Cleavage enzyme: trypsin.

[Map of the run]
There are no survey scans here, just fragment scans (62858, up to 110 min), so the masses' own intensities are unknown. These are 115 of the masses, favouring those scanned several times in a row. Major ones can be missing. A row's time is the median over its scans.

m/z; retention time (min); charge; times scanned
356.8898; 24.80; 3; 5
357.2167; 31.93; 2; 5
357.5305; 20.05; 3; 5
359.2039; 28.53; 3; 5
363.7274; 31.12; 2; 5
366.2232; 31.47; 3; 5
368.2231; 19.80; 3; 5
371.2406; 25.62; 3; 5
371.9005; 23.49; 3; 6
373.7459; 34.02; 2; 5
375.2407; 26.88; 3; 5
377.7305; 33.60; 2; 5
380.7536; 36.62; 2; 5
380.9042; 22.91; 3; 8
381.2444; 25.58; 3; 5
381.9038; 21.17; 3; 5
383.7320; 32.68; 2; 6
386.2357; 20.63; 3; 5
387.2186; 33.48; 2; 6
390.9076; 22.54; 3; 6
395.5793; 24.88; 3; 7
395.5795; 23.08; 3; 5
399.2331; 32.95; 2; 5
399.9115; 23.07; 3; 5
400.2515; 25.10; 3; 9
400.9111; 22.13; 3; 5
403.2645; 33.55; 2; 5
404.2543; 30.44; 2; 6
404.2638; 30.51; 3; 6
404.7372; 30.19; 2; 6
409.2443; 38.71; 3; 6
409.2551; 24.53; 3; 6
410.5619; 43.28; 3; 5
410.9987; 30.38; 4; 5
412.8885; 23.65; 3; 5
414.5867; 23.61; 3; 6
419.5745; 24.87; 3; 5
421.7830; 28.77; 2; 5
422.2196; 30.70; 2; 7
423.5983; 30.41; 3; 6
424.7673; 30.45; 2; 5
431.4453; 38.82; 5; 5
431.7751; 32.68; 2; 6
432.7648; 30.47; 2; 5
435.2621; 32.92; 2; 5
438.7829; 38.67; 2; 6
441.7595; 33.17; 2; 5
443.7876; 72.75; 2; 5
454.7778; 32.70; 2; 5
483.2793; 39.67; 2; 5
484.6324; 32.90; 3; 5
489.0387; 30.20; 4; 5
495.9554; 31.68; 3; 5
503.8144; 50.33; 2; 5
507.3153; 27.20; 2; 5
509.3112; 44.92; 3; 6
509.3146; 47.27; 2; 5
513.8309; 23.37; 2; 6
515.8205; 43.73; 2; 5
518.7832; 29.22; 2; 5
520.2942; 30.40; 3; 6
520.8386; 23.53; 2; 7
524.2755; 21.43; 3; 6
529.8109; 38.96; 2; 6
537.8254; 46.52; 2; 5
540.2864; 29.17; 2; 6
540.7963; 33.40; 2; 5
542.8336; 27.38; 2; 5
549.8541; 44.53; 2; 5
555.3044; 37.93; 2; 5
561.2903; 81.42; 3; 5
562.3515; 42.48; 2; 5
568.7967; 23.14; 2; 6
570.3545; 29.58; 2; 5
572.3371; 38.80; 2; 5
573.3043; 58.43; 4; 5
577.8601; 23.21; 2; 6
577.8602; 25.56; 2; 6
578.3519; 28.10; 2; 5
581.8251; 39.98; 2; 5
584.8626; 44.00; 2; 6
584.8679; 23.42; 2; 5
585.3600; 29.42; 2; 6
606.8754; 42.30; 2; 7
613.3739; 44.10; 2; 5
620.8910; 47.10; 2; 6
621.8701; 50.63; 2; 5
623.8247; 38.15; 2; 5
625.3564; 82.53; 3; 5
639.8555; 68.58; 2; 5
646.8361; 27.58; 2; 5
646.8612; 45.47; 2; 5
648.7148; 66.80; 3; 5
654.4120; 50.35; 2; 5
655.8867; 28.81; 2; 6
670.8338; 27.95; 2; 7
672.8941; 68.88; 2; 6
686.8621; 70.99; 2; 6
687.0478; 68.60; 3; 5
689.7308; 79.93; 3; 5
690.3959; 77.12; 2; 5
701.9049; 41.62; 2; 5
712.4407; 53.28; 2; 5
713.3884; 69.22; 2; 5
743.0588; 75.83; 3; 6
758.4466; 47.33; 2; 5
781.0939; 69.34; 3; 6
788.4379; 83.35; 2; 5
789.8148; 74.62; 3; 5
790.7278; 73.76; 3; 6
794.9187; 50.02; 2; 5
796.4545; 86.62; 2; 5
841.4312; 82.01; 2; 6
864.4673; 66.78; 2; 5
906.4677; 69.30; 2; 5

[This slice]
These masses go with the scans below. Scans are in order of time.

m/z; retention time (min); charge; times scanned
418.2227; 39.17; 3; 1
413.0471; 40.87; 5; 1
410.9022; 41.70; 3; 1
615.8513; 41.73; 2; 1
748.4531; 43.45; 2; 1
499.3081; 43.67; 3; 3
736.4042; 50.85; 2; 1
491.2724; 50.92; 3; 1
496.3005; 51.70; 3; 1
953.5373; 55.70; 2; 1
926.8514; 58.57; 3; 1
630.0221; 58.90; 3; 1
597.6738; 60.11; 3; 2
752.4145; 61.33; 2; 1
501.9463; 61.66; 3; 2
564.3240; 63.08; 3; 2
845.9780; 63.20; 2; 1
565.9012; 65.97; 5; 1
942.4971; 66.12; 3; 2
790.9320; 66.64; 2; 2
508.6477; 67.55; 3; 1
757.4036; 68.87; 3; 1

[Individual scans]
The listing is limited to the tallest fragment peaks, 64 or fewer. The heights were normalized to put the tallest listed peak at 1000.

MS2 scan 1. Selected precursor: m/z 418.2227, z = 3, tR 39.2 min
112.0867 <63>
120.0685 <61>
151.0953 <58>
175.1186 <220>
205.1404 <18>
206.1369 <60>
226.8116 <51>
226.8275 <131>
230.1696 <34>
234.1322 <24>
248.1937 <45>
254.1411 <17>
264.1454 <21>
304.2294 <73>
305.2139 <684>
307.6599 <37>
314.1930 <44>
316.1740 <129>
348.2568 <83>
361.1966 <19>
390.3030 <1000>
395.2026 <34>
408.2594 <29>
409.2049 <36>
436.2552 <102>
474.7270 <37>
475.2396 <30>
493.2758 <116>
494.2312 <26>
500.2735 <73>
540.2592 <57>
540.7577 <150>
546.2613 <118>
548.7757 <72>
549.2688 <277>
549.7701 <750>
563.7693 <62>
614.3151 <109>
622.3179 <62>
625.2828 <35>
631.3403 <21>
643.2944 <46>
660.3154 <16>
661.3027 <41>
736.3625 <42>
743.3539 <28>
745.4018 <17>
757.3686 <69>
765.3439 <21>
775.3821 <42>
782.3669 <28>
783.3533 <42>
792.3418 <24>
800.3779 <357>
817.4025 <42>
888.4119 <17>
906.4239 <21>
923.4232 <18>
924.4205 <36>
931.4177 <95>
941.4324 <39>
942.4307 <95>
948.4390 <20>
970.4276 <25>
Possible sequences:
1. (tmtpro)-MGENWRR: secure
Peak identities:
175.1186	y1+
631.3403	y4+
316.1740	y4++
817.4025	y6+
409.2049	y6++
436.2552	b1+
493.2758	b2+
622.3179	b3+
736.3625	b4+
314.1930	y2-NH3+
500.2735	y3-NH3+
614.3151	y4-NH3+
307.6599	y4-NH3++
743.3539	y5-NH3+
800.3779	y6-NH3+
408.2594	a1+
112.0867	imm(R-NH3)
305.2139	cleaved tag

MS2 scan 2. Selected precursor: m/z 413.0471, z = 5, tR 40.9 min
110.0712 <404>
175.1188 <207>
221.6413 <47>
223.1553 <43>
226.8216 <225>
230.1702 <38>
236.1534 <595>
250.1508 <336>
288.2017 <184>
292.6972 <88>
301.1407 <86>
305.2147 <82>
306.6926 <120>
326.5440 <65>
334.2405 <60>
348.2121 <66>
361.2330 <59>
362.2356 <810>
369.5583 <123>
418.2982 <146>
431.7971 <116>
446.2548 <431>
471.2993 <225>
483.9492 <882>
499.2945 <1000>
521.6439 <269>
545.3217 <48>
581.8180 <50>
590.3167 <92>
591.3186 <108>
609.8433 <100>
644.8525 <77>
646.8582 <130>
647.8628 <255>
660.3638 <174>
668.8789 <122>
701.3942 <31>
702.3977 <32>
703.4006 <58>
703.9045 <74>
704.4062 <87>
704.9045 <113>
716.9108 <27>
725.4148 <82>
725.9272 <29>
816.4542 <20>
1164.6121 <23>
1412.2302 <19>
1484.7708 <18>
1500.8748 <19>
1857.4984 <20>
Possible sequences:
1. (tmtpro)-GHILTEEDK(tmtpro)VRR: probable
Peak identities:
175.1188	y1+
431.7971	y4++
288.2017	y4+++
326.5440	y5+++
369.5583	y6+++
668.8789	y8++
446.2548	y8+++
725.4148	y9++
483.9492	y9+++
521.6439	y10+++
362.2356	b1+
499.2945	b2+
250.1508	b2++
306.6926	b3++
545.3217	y6-NH3++
609.8433	y7-NH3++
660.3638	y8-NH3++
716.9108	y9-NH3++
334.2405	a1+
471.2993	a2+
110.0712	imm(H)
305.2147	cleaved tag

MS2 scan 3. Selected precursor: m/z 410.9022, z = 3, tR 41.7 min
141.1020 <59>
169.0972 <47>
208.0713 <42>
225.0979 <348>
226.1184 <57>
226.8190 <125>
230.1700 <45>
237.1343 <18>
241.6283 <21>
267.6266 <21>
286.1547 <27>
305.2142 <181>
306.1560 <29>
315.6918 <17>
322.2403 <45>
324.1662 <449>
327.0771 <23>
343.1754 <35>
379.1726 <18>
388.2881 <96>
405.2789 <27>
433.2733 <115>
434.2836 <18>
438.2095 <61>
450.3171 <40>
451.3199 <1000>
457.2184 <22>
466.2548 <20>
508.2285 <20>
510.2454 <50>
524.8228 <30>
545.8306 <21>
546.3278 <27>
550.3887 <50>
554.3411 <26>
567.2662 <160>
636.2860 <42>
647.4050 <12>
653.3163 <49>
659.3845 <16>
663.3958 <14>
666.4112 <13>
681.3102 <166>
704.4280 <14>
Possible sequences:
1. SHVWGNVK(tmtpro): secure
Peak identities:
451.3199	y1+
550.3887	y2+
225.0979	b2+
324.1662	b3+
510.2454	b4+
567.2662	b5+
681.3102	b6+
647.4050	y3-NH3+
704.4280	y4-NH3+
306.1560	b3-H2O+
653.3163	a6+
237.1343	internal HV
286.1547	internal VW
343.1754	internal VWG
457.2184	internal VWGN
305.2142	cleaved tag

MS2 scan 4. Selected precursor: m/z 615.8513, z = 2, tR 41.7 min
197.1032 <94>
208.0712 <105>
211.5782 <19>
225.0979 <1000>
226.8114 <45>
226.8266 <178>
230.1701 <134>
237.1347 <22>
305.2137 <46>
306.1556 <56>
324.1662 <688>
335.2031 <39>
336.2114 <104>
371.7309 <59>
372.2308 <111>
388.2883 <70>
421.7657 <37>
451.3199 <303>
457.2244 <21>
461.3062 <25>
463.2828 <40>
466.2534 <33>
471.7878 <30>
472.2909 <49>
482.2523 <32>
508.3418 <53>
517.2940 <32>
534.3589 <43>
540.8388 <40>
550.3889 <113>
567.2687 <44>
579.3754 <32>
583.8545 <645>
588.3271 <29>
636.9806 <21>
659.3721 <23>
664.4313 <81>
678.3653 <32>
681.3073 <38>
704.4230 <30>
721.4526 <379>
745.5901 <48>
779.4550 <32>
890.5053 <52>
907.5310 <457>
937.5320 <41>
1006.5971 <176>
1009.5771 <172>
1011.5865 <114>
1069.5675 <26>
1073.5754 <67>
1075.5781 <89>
The same neutral mass as scan 3, at another charge and at about the same time. Shared peaks include that scan's b2+, b3+, b5+, b6+, y1+ and y2+.
Possible sequences:
1. SHVWGNVK(tmtpro): secure
Peak identities:
451.3199	y1+
550.3889	y2+
664.4313	y3+
721.4526	y4+
907.5310	y5+
1006.5971	y6+
225.0979	b2+
324.1662	b3+
567.2687	b5+
681.3073	b6+
704.4230	y4-NH3+
890.5053	y5-NH3+
306.1556	b3-H2O+
197.1032	a2+
237.1347	internal HV
305.2137	cleaved tag

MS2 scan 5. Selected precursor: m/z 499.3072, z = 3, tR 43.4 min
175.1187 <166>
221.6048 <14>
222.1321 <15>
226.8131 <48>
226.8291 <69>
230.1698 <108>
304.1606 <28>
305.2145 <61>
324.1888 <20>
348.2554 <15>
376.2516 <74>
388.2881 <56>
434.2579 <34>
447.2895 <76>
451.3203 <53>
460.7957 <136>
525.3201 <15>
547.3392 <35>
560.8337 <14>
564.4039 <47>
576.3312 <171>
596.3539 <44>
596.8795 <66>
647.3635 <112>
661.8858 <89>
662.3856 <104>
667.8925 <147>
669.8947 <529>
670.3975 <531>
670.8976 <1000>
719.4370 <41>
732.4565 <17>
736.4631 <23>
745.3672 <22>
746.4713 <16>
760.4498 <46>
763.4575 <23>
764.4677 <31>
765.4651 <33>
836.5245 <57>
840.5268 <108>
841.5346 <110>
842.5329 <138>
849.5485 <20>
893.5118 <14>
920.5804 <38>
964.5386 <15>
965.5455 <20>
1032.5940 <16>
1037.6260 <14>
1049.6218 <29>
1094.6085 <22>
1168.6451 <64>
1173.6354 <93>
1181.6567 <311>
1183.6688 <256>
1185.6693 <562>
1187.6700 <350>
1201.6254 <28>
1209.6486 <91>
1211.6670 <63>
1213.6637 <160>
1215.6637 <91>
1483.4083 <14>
Possible sequences:
1. (tmtpro)-AAEALK(tmtpro)ER: secure
Peak identities:
175.1187	y1+
304.1606	y2+
736.4631	y3+
849.5485	y4+
920.5804	y5+
460.7957	y5++
1049.6218	y6+
525.3201	y6++
560.8337	y7++
376.2516	b1+
447.2895	b2+
576.3312	b3+
647.3635	b4+
760.4498	b5+
596.8795	b6++
719.4370	y3-NH3+
1032.5940	y6-NH3+
348.2554	a1+
732.4565	a5+
305.2145	cleaved tag

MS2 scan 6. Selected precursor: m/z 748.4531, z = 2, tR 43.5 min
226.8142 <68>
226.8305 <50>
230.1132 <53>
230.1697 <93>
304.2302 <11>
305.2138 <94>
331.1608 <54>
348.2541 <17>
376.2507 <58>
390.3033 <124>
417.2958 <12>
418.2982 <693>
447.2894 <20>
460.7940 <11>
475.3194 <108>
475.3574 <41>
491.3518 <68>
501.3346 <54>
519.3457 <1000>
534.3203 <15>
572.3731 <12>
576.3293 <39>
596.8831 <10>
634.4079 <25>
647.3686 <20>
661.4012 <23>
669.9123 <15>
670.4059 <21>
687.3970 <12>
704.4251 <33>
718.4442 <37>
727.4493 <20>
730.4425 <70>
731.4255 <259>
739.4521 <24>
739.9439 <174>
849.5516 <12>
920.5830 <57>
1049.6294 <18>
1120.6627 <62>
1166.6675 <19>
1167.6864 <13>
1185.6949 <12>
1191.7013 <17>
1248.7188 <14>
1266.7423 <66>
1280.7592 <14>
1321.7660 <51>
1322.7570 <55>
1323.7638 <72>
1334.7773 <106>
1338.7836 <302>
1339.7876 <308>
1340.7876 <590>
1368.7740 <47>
The same neutral mass as scan 5, at another charge and at about the same time. Recurring here: scan 5's b2+, b3+, b4+, b6++, y4+, y5+, y5++ and y6+.
Possible sequences:
1. (tmtpro)-AAEALK(tmtpro)ER: probable
Peak identities:
849.5516	y4+
920.5830	y5+
460.7940	y5++
1049.6294	y6+
1120.6627	y7+
376.2507	b1+
447.2894	b2+
576.3293	b3+
647.3686	b4+
596.8831	b6++
661.4012	b7++
718.4442	y3-H2O+
348.2541	a1+
739.4521	prec-H2O++
739.9439	prec-NH3++
305.2138	cleaved tag

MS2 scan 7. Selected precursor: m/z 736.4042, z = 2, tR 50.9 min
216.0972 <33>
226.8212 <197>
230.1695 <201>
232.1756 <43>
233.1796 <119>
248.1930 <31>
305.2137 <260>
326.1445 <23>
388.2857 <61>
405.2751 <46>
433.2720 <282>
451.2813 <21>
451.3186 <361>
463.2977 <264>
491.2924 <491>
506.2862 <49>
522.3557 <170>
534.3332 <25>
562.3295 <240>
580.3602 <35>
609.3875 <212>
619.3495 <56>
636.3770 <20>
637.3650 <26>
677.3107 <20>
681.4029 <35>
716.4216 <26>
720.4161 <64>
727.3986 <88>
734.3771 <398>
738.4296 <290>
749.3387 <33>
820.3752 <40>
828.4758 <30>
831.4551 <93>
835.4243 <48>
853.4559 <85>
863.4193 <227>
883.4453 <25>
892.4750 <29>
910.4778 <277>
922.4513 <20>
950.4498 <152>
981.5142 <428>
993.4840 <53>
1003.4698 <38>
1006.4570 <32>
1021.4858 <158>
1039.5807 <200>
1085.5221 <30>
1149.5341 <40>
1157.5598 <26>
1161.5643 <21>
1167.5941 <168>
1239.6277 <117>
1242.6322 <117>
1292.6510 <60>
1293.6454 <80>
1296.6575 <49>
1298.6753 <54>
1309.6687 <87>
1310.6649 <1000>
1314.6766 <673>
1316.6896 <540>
Possible sequences:
1. (tmtpro)-WAGDESAK(tmtpro): secure
Peak identities:
451.3186	y1+
522.3557	y2+
609.3875	y3+
738.4296	y4+
853.4559	y5+
910.4778	y6+
981.5142	y7+
491.2924	b1+
562.3295	b2+
619.3495	b3+
734.3771	b4+
863.4193	b5+
950.4498	b6+
1021.4858	b7+
720.4161	y4-H2O+
892.4750	y6-H2O+
1003.4698	b7-H2O+
463.2977	a1+
534.3332	a2+
835.4243	a5+
922.4513	a6+
727.3986	prec-H2O++
305.2137	cleaved tag

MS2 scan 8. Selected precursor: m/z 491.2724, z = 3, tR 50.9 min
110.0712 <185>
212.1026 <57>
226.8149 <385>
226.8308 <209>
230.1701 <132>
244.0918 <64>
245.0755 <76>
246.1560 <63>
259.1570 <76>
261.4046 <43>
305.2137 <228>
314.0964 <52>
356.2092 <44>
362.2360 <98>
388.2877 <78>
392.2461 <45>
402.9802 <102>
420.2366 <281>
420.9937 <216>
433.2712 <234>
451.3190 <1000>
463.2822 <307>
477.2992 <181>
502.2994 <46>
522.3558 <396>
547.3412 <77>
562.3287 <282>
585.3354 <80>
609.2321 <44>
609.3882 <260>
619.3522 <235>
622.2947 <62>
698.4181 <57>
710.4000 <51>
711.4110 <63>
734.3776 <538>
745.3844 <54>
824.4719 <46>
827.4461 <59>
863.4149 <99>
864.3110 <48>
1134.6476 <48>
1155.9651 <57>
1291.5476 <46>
Same neutral mass as scan 7, in a different charge state and at about the same time. Shared peaks include that scan's b2+, b3+, b4+, b5+, y1+, y2+ and y3+.
Possible sequences:
1. (tmtpro)-WAGDESAK(tmtpro): secure
Peak identities:
451.3190	y1+
522.3558	y2+
609.3882	y3+
562.3287	b2+
619.3522	b3+
734.3776	b4+
863.4149	b5+
244.0918	internal AGD
245.0755	internal DE
305.2137	cleaved tag

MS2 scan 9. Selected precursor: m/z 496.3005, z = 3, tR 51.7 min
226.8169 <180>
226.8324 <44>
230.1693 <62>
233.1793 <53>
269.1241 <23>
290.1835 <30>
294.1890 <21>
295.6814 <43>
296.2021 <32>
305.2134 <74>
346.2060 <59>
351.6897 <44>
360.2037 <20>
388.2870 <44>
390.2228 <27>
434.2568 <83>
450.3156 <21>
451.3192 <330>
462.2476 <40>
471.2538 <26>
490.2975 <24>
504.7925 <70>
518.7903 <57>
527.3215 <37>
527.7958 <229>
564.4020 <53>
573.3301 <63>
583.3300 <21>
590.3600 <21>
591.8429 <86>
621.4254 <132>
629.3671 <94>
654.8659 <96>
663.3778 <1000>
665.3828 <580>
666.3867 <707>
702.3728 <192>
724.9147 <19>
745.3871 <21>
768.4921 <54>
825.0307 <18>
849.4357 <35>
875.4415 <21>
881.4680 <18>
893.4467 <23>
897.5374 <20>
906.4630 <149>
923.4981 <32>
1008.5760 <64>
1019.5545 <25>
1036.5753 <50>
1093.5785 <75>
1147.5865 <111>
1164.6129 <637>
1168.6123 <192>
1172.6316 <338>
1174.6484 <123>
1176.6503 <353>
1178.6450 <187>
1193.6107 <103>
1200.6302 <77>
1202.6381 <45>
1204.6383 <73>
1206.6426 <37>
Possible sequences:
1. (tmtpro)-EREFGIK(tmtpro): secure
Peak identities:
451.3192	y1+
564.4020	y2+
621.4254	y3+
768.4921	y4+
897.5374	y5+
527.3215	y6++
434.2568	b1+
590.3600	b2+
295.6814	b2++
360.2037	b3++
923.4981	b5+
462.2476	b5++
1036.5753	b6+
518.7903	b6++
573.3301	b2-NH3+
702.3728	b3-NH3+
351.6897	b3-NH3++
849.4357	b4-NH3+
906.4630	b5-NH3+
1019.5545	b6-NH3+
1008.5760	a6+
490.2975	prec-H2O+++
305.2134	cleaved tag

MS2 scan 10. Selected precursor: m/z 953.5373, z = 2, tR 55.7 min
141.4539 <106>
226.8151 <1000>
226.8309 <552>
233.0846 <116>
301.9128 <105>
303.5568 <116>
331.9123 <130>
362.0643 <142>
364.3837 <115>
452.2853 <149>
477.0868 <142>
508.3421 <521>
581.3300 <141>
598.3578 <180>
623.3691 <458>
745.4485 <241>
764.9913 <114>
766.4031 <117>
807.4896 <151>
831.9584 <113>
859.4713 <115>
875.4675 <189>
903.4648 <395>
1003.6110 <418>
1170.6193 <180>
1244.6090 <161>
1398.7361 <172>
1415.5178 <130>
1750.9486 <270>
Possible sequences:
1. (tmtpro)-FEQGHPVALN(deam)GK(tmtpro): secure
Peak identities:
508.3421	y2+
623.3691	y3+
807.4896	y5+
1003.6110	y7+
452.2853	b1+
581.3300	b2+
766.4031	b4+
903.4648	b5+
1170.6193	b8+
1398.7361	b10+
875.4675	a5+

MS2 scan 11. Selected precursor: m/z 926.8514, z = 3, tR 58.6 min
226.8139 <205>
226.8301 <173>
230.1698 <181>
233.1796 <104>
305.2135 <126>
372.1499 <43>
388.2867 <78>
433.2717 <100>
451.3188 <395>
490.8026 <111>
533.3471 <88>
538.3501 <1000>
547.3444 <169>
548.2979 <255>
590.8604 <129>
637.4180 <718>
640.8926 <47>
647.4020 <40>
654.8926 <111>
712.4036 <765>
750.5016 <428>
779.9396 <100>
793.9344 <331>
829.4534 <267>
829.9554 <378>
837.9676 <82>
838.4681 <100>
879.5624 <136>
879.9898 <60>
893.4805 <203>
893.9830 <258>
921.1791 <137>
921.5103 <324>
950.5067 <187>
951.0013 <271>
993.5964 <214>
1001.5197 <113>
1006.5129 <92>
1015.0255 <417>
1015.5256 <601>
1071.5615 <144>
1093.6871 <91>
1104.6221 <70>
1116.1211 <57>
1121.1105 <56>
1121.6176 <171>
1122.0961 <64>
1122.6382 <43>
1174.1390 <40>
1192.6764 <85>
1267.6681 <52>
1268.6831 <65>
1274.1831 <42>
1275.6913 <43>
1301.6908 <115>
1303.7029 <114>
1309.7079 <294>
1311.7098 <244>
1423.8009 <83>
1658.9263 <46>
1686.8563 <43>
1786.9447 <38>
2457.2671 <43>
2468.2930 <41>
Possible sequences:
1. (tmtpro)-QDK(tmtpro)ISQDYAQNEIVSK(tmtpro): secure
Peak identities:
451.3188	y1+
538.3501	y2+
637.4180	y3+
750.5016	y4+
1192.6764	y8+
1116.1211	y14++
433.2717	b1+
548.2979	b2+
490.8026	b3++
1093.6871	b4+
547.3444	b4++
590.8604	b5++
654.8926	b6++
1423.8009	b7+
712.4036	b7++
793.9344	b8++
829.4534	b9++
893.4805	b10++
950.5067	b11++
1015.0255	b12++
1071.5615	b13++
1121.1105	b14++
1104.6221	y7-NH3+
1006.5129	b12-NH3++
921.1791	prec-NH3+++
372.1499	internal QNE
305.2135	cleaved tag
829.9554	b9++ isotope
893.9830	b10++ isotope
921.5103	prec-NH3+++ isotope
951.0013	b11++ isotope
1015.5256	b12++ isotope

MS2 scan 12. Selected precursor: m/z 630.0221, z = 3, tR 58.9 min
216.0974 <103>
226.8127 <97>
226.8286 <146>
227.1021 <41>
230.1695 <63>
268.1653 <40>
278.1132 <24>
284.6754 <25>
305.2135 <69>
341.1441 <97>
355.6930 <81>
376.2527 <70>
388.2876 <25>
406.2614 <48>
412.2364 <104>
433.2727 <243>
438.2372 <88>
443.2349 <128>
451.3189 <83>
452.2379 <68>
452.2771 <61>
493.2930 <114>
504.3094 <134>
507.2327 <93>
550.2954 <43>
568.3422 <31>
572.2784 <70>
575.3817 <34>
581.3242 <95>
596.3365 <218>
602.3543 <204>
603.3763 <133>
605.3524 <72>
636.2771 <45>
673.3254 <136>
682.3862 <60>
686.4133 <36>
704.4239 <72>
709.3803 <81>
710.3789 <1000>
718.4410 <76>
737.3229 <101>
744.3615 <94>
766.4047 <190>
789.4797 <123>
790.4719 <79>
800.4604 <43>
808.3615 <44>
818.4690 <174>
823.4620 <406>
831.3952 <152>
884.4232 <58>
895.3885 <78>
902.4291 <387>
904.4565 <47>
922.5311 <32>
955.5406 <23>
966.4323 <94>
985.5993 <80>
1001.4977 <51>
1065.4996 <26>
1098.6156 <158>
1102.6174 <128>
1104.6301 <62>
Against scan 10, this peptide measures about 18.02 Da lighter. Recurring here: scan 10's b1+, b2+ and b4+. Moved by the same mass: that scan's y3+ to 605.3524, y5+ to 789.4797, y7+ to 985.5993.
Possible sequences:
1. (tmtpro)-FEQGHPVALN(-nh3)GK(tmtpro): favoured
Peak identities:
451.3189	y1+
605.3524	y3+
718.4410	y4+
789.4797	y5+
985.5993	y7+
452.2771	b1+
581.3242	b2+
709.3803	b3+
766.4047	b4+
452.2379	b5++
550.2954	b7++
268.1653	internal PVA
305.2135	cleaved tag

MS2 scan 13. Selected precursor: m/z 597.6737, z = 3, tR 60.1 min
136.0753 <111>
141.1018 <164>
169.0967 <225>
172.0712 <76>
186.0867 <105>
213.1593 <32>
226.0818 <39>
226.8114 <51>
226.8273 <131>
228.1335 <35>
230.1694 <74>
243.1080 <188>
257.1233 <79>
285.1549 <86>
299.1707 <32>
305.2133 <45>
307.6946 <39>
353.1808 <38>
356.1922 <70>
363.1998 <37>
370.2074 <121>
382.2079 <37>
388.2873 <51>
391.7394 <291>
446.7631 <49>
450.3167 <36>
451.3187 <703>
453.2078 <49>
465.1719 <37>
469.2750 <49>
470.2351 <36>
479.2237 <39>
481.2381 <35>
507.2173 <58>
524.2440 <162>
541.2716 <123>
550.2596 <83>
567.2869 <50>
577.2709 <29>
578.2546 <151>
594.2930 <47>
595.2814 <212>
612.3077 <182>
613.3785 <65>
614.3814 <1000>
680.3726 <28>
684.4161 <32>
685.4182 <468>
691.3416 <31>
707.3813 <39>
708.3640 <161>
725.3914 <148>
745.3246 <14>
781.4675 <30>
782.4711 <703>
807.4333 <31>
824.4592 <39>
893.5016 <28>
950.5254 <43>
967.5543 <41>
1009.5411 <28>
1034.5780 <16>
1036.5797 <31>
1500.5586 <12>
Possible sequences:
1. NGALNAAIVGQPAYK(tmtpro): secure
Peak identities:
451.3187	y1+
614.3814	y2+
307.6946	y2++
685.4182	y3+
782.4711	y4+
391.7394	y4++
967.5543	y6+
172.0712	b2+
243.1080	b3+
356.1922	b4+
470.2351	b5+
541.2716	b6+
612.3077	b7+
725.3914	b8+
824.4592	b9+
1009.5411	b11+
893.5016	y5-NH3+
950.5254	y6-NH3+
226.0818	b3-NH3+
453.2078	b5-NH3+
524.2440	b6-NH3+
594.2930	b7-H2O+
595.2814	b7-NH3+
707.3813	b8-H2O+
708.3640	b8-NH3+
807.4333	b9-NH3+
141.1018	internal PA-CO
169.0967	internal PA
186.0867	internal NA
213.1593	internal IV
228.1335	internal LN
257.1233	internal NAA
285.1549	internal VGQ
299.1707	internal ALN
370.2074	internal ALNA
382.2079	internal VGQP
136.0753	imm(Y)
305.2133	cleaved tag

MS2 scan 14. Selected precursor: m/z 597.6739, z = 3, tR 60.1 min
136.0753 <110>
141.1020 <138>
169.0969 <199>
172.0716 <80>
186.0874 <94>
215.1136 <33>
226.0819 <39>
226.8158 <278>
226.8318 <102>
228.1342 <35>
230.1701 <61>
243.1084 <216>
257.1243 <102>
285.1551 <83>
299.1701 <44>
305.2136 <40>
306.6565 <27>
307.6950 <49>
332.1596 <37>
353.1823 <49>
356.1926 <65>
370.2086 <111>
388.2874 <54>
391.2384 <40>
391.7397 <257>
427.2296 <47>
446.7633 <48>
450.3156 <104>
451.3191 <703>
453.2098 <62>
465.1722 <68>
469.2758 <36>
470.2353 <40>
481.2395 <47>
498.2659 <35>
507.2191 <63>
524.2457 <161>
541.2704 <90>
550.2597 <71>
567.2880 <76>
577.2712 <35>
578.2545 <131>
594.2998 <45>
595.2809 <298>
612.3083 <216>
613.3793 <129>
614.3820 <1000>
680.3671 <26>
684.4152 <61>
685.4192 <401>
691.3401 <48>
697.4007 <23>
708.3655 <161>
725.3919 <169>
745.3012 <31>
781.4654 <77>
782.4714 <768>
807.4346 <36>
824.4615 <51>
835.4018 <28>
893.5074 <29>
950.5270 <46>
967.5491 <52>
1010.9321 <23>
Same precursor as scan 13 and at about the same time. Recurring here: that scan's b9+, y1+, y2+, y2++, y3+, y4+, y4++ and y6+.
Possible sequences:
1. NGALNAAIVGQPAYK(tmtpro): secure
Peak identities:
451.3191	y1+
614.3820	y2+
307.6950	y2++
685.4192	y3+
782.4714	y4+
391.7397	y4++
967.5491	y6+
172.0716	b2+
243.1084	b3+
356.1926	b4+
470.2353	b5+
541.2704	b6+
612.3083	b7+
725.3919	b8+
824.4615	b9+
893.5074	y5-NH3+
950.5270	y6-NH3+
226.0819	b3-NH3+
453.2098	b5-NH3+
524.2457	b6-NH3+
594.2998	b7-H2O+
595.2809	b7-NH3+
708.3655	b8-NH3+
807.4346	b9-NH3+
215.1136	a3+
697.4007	a8+
141.1020	internal PA-CO
169.0969	internal PA
186.0874	internal NA
228.1342	internal LN
257.1243	internal NAA
285.1551	internal VGQ
299.1701	internal ALN
332.1596	internal PAY
370.2086	internal ALNA
136.0753	imm(Y)
305.2136	cleaved tag

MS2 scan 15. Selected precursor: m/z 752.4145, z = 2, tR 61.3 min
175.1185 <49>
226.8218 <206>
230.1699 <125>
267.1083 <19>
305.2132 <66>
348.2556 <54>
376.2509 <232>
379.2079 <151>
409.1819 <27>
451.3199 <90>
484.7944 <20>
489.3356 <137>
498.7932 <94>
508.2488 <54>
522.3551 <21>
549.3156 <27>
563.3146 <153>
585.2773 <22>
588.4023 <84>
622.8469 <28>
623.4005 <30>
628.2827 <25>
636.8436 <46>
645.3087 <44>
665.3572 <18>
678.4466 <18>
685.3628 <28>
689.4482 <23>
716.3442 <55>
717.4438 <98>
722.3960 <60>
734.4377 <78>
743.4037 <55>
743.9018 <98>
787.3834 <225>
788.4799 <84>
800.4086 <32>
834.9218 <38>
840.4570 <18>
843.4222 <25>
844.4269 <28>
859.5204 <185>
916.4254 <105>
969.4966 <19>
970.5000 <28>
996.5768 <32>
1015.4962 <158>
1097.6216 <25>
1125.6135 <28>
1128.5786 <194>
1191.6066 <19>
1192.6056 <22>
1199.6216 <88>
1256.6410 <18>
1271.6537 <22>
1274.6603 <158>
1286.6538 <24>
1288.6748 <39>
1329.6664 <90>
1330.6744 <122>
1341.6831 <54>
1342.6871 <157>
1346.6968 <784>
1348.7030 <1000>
Possible sequences:
1. (tmtpro)-AIVEAAHEFGR: secure
Peak identities:
175.1185	y1+
379.2079	y3+
508.2488	y4+
645.3087	y5+
716.3442	y6+
787.3834	y7+
916.4254	y8+
1015.4962	y9+
1128.5786	y10+
376.2509	b1+
489.3356	b2+
588.4023	b3+
717.4438	b4+
788.4799	b5+
859.5204	b6+
996.5768	b7+
498.7932	b7++
1125.6135	b8+
563.3146	b8++
636.8436	b9++
665.3572	b10++
628.2827	y5-NH3+
348.2556	a1+
689.4482	a4+
1097.6216	a8+
743.4037	prec-H2O++
743.9018	prec-NH3++
409.1819	internal EAAH
305.2132	cleaved tag

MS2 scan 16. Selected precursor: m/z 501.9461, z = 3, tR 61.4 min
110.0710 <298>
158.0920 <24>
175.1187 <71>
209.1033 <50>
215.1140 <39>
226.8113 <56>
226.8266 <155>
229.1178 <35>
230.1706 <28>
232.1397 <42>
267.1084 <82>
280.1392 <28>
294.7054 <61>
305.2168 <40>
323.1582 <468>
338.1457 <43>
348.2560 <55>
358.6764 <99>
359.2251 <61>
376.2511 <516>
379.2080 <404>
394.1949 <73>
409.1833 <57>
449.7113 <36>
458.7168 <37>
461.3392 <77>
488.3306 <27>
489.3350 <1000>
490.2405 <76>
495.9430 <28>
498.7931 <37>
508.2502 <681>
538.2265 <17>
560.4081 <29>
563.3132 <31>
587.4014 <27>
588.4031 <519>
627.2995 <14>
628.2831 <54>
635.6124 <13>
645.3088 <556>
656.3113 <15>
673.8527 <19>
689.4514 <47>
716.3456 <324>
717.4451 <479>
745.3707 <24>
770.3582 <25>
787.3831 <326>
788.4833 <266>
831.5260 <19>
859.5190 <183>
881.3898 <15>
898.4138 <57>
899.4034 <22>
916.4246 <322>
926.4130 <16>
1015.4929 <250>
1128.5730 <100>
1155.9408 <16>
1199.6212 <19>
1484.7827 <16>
The same neutral mass as scan 15, at another charge and at about the same time. The peaks in common include scan 15's y3+, y4+, y5+, y6+, y7+, y8+, y9+ and y10+.
Possible sequences:
1. (tmtpro)-AIVEAAHEFGR: secure
Peak identities:
175.1187	y1+
232.1397	y2+
379.2080	y3+
508.2502	y4+
645.3088	y5+
323.1582	y5++
716.3456	y6+
358.6764	y6++
787.3831	y7+
394.1949	y7++
916.4246	y8+
458.7168	y8++
1015.4929	y9+
1128.5730	y10+
376.2511	b1+
489.3350	b2+
588.4031	b3+
717.4451	b4+
788.4833	b5+
859.5190	b6+
498.7931	b7++
563.3132	b8++
158.0920	y1-NH3+
215.1140	y2-NH3+
490.2405	y4-H2O+
627.2995	y5-H2O+
628.2831	y5-NH3+
770.3582	y7-NH3+
898.4138	y8-H2O+
899.4034	y8-NH3+
449.7113	y8-H2O++
348.2560	a1+
461.3392	a2+
560.4081	a3+
689.4514	a4+
831.5260	a6+
495.9430	prec-H2O+++
209.1033	internal AH
229.1178	internal VE
267.1084	internal HE
280.1392	internal AAH
338.1457	internal AHE
409.1833	internal EAAH
110.0710	imm(H)

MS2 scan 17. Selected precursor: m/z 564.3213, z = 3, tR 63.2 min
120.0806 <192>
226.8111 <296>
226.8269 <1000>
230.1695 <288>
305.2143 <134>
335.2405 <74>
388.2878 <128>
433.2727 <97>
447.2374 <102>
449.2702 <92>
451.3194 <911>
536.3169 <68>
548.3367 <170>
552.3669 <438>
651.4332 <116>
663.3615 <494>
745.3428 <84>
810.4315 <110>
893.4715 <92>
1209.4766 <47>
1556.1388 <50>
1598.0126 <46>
Possible sequences:
1. (tmtpro)-SGVDFTEVTK(tmtpro): secure
Peak identities:
451.3194	y1+
552.3669	y2+
651.4332	y3+
449.2702	b2+
548.3367	b3+
663.3615	b4+
810.4315	b5+
893.4715	b6-H2O+
120.0806	imm(F)
305.2143	cleaved tag

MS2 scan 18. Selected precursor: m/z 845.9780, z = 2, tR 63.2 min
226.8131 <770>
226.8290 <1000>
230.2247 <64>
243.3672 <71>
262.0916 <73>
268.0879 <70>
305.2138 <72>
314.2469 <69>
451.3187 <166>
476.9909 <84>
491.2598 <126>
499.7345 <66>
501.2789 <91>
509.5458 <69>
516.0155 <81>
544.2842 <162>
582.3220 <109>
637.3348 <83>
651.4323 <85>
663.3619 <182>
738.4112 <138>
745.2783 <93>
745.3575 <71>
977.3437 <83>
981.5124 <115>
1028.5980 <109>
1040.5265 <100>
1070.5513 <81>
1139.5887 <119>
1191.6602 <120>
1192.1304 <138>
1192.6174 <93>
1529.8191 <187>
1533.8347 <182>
Same neutral mass as scan 17, at another charge and at about the same time. Shared peaks include scan 17's b4+, y1+ and y3+.
Possible sequences:
1. (tmtpro)-SGVDFTEVTK(tmtpro): probable
Peak identities:
451.3187	y1+
651.4323	y3+
1028.5980	y6+
663.3619	b4+
1040.5265	b7+
1139.5887	b8+
305.2138	cleaved tag

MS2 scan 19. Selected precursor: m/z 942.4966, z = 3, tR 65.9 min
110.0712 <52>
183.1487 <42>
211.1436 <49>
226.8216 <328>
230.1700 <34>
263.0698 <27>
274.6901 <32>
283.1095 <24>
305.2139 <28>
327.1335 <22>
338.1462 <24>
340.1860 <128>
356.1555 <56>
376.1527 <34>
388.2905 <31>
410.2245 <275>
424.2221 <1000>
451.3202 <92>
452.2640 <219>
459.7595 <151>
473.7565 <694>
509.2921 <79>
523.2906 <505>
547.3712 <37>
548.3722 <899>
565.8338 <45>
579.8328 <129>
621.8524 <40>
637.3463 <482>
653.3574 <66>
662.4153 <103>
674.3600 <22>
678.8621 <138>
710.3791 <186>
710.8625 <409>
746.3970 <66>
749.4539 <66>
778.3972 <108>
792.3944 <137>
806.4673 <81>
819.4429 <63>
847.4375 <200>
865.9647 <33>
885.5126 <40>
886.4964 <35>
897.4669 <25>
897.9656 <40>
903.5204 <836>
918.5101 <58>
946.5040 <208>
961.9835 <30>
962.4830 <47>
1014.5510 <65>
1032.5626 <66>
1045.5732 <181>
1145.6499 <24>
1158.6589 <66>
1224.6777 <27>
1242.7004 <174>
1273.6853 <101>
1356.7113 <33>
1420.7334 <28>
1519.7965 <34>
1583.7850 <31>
Possible sequences:
1. (tmtpro)-GQYGHVVIDM(ox)YPLEPGSNPK(tmtpro): secure
Peak identities:
451.3202	y1+
548.3722	y2+
274.6901	y2++
662.4153	y3+
749.4539	y4+
806.4673	y5+
903.5204	y6+
452.2640	y6++
1032.5626	y7+
1145.6499	y8+
1242.7004	y9+
621.8524	y9++
653.3574	b3+
710.3791	b4+
847.4375	b5+
424.2221	b5++
946.5040	b6+
473.7565	b6++
1045.5732	b7+
523.2906	b7++
1158.6589	b8+
579.8328	b8++
1273.6853	b9+
637.3463	b9++
710.8625	b10++
1583.7850	b11+
792.3944	b11++
897.4669	b13++
961.9835	b14++
885.5126	y6-H2O+
886.4964	y6-NH3+
1014.5510	y7-H2O+
819.4429	a5+
918.5101	a6+
183.1487	internal PL-CO
211.1436	internal PL
263.0698	internal DM(ox)
340.1860	internal PLE
356.1555	internal PGSN
376.1527	internal IDM(ox)
110.0712	imm(H)
305.2139	cleaved tag
897.9656	b13++ isotope
962.4830	b14++ isotope

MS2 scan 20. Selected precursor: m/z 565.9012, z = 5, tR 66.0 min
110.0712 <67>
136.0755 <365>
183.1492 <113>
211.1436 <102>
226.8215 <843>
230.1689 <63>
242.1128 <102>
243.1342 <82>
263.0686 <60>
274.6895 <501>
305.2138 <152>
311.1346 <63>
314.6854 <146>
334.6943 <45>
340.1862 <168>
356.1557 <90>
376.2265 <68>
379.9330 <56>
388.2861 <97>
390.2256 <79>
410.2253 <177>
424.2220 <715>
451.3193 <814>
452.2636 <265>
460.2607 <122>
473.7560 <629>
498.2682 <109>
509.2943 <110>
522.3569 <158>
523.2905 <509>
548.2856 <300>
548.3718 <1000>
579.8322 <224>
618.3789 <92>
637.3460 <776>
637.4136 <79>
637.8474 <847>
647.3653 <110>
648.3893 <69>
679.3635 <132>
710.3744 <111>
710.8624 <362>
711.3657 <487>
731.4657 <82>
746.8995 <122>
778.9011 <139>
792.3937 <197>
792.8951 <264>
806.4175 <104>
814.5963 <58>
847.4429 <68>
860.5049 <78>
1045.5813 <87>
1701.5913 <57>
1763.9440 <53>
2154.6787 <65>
The same neutral mass as scan 19, in a different charge state and at about the same time. Shared peaks include that scan's b8++, b9++, b10++, b11++, y1+, y2+, y2++ and y6++.
Possible sequences:
1. (tmtpro)-GQYGHVVIDM(ox)YPLEPGSNPK(tmtpro): secure
Peak identities:
451.3193	y1+
548.3718	y2+
274.6895	y2++
452.2636	y6++
710.3744	b4+
847.4429	b5+
424.2220	b5++
473.7560	b6++
1045.5813	b7+
523.2905	b7++
579.8322	b8++
637.3460	b9++
710.8624	b10++
792.3937	b11++
183.1492	internal PL-CO
211.1436	internal PL
242.1128	internal PGS
243.1342	internal LE
263.0686	internal DM(ox)
340.1862	internal PLE
356.1557	internal PGSN
110.0712	imm(H)
136.0755	imm(Y)
305.2138	cleaved tag
637.8474	b9++ isotope
711.3657	b10++ isotope
792.8951	b11++ isotope

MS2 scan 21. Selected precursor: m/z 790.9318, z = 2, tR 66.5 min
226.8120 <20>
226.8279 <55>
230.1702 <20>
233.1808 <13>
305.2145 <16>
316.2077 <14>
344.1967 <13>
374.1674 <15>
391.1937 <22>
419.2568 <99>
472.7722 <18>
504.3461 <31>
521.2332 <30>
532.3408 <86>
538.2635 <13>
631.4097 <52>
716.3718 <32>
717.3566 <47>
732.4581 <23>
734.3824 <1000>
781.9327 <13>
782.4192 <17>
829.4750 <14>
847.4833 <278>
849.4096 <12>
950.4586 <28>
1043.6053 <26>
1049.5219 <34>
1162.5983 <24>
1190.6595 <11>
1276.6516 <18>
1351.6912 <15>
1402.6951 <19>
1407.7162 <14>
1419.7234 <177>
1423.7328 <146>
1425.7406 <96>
Possible sequences:
1. (tmtpro)-NIVTDPVFSER: secure
Peak identities:
391.1937	y3+
538.2635	y4+
734.3824	y6+
849.4096	y7+
950.4586	y8+
1049.5219	y9+
419.2568	b1+
532.3408	b2+
631.4097	b3+
732.4581	b4+
847.4833	b5+
1043.6053	b7+
374.1674	y3-NH3+
521.2332	y4-NH3+
716.3718	y6-H2O+
717.3566	y6-NH3+
829.4750	b5-H2O+
504.3461	a2+
781.9327	prec-H2O++
782.4192	prec-NH3++
344.1967	internal PVF
305.2145	cleaved tag

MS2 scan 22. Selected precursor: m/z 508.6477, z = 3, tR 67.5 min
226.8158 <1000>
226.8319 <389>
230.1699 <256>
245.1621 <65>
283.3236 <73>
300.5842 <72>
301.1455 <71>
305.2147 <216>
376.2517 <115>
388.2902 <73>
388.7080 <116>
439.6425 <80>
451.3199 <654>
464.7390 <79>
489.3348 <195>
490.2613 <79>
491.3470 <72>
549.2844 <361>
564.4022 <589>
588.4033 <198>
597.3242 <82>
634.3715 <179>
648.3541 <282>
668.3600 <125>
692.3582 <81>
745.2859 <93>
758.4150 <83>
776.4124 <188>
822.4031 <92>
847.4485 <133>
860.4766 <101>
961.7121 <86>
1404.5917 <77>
Possible sequences:
1. (tmtpro)-EDVQAILK(tmtpro): secure
Peak identities:
451.3199	y1+
564.4022	y2+
549.2844	b2+
648.3541	b3+
776.4124	b4+
847.4485	b5+
305.2147	cleaved tag

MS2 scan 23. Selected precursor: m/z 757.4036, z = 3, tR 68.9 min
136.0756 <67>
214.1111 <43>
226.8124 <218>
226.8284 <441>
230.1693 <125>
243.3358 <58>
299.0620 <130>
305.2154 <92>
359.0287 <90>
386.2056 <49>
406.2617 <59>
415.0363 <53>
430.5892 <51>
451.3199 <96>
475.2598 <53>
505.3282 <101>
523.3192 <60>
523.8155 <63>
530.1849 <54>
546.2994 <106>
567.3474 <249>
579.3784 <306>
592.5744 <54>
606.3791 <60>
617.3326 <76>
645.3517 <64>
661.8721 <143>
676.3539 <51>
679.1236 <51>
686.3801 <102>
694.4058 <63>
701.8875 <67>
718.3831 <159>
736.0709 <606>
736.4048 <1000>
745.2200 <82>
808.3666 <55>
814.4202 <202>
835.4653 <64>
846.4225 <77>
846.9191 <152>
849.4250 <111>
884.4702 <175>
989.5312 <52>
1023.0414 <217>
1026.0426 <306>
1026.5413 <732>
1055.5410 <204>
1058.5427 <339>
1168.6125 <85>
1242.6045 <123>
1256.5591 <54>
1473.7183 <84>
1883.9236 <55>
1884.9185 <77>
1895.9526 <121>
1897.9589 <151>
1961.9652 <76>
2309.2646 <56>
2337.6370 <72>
Possible sequences:
1. (tmtpro)-TVTYDFERLM(ox)DGAK(tmtpro): probable
Peak identities:
451.3199	y1+
579.3784	y3+
694.4058	y4+
406.2617	b1+
505.3282	b2+
606.3791	b3+
884.4702	b5+
846.4225	b11++
736.0709	prec-CH4SO+++
136.0756	imm(Y)
305.2154	cleaved tag
736.4048	prec-CH4SO+++ isotope
846.9191	b11++ isotope

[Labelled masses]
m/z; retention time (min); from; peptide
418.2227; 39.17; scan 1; (tmtpro)-MGENWRR
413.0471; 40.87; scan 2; (tmtpro)-GHILTEEDK(tmtpro)VRR
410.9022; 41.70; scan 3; SHVWGNVK(tmtpro)
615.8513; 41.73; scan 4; SHVWGNVK(tmtpro)
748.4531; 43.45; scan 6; (tmtpro)-AAEALK(tmtpro)ER
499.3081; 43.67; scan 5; (tmtpro)-AAEALK(tmtpro)ER
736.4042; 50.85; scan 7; (tmtpro)-WAGDESAK(tmtpro)
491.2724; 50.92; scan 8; (tmtpro)-WAGDESAK(tmtpro)
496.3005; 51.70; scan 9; (tmtpro)-EREFGIK(tmtpro)
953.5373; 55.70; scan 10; (tmtpro)-FEQGHPVALN(deam)GK(tmtpro)
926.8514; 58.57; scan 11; (tmtpro)-QDK(tmtpro)ISQDYAQNEIVSK(tmtpro)
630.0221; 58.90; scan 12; (tmtpro)-FEQGHPVALN(-nh3)GK(tmtpro) (uncertain)
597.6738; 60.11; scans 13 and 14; NGALNAAIVGQPAYK(tmtpro)
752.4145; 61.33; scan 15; (tmtpro)-AIVEAAHEFGR
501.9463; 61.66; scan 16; (tmtpro)-AIVEAAHEFGR
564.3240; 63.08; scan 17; (tmtpro)-SGVDFTEVTK(tmtpro)
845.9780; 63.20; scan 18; (tmtpro)-SGVDFTEVTK(tmtpro)
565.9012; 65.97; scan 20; (tmtpro)-GQYGHVVIDM(ox)YPLEPGSNPK(tmtpro)
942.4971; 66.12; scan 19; (tmtpro)-GQYGHVVIDM(ox)YPLEPGSNPK(tmtpro)
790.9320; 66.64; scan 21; (tmtpro)-NIVTDPVFSER
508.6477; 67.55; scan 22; (tmtpro)-EDVQAILK(tmtpro)
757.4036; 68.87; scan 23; (tmtpro)-TVTYDFERLM(ox)DGAK(tmtpro)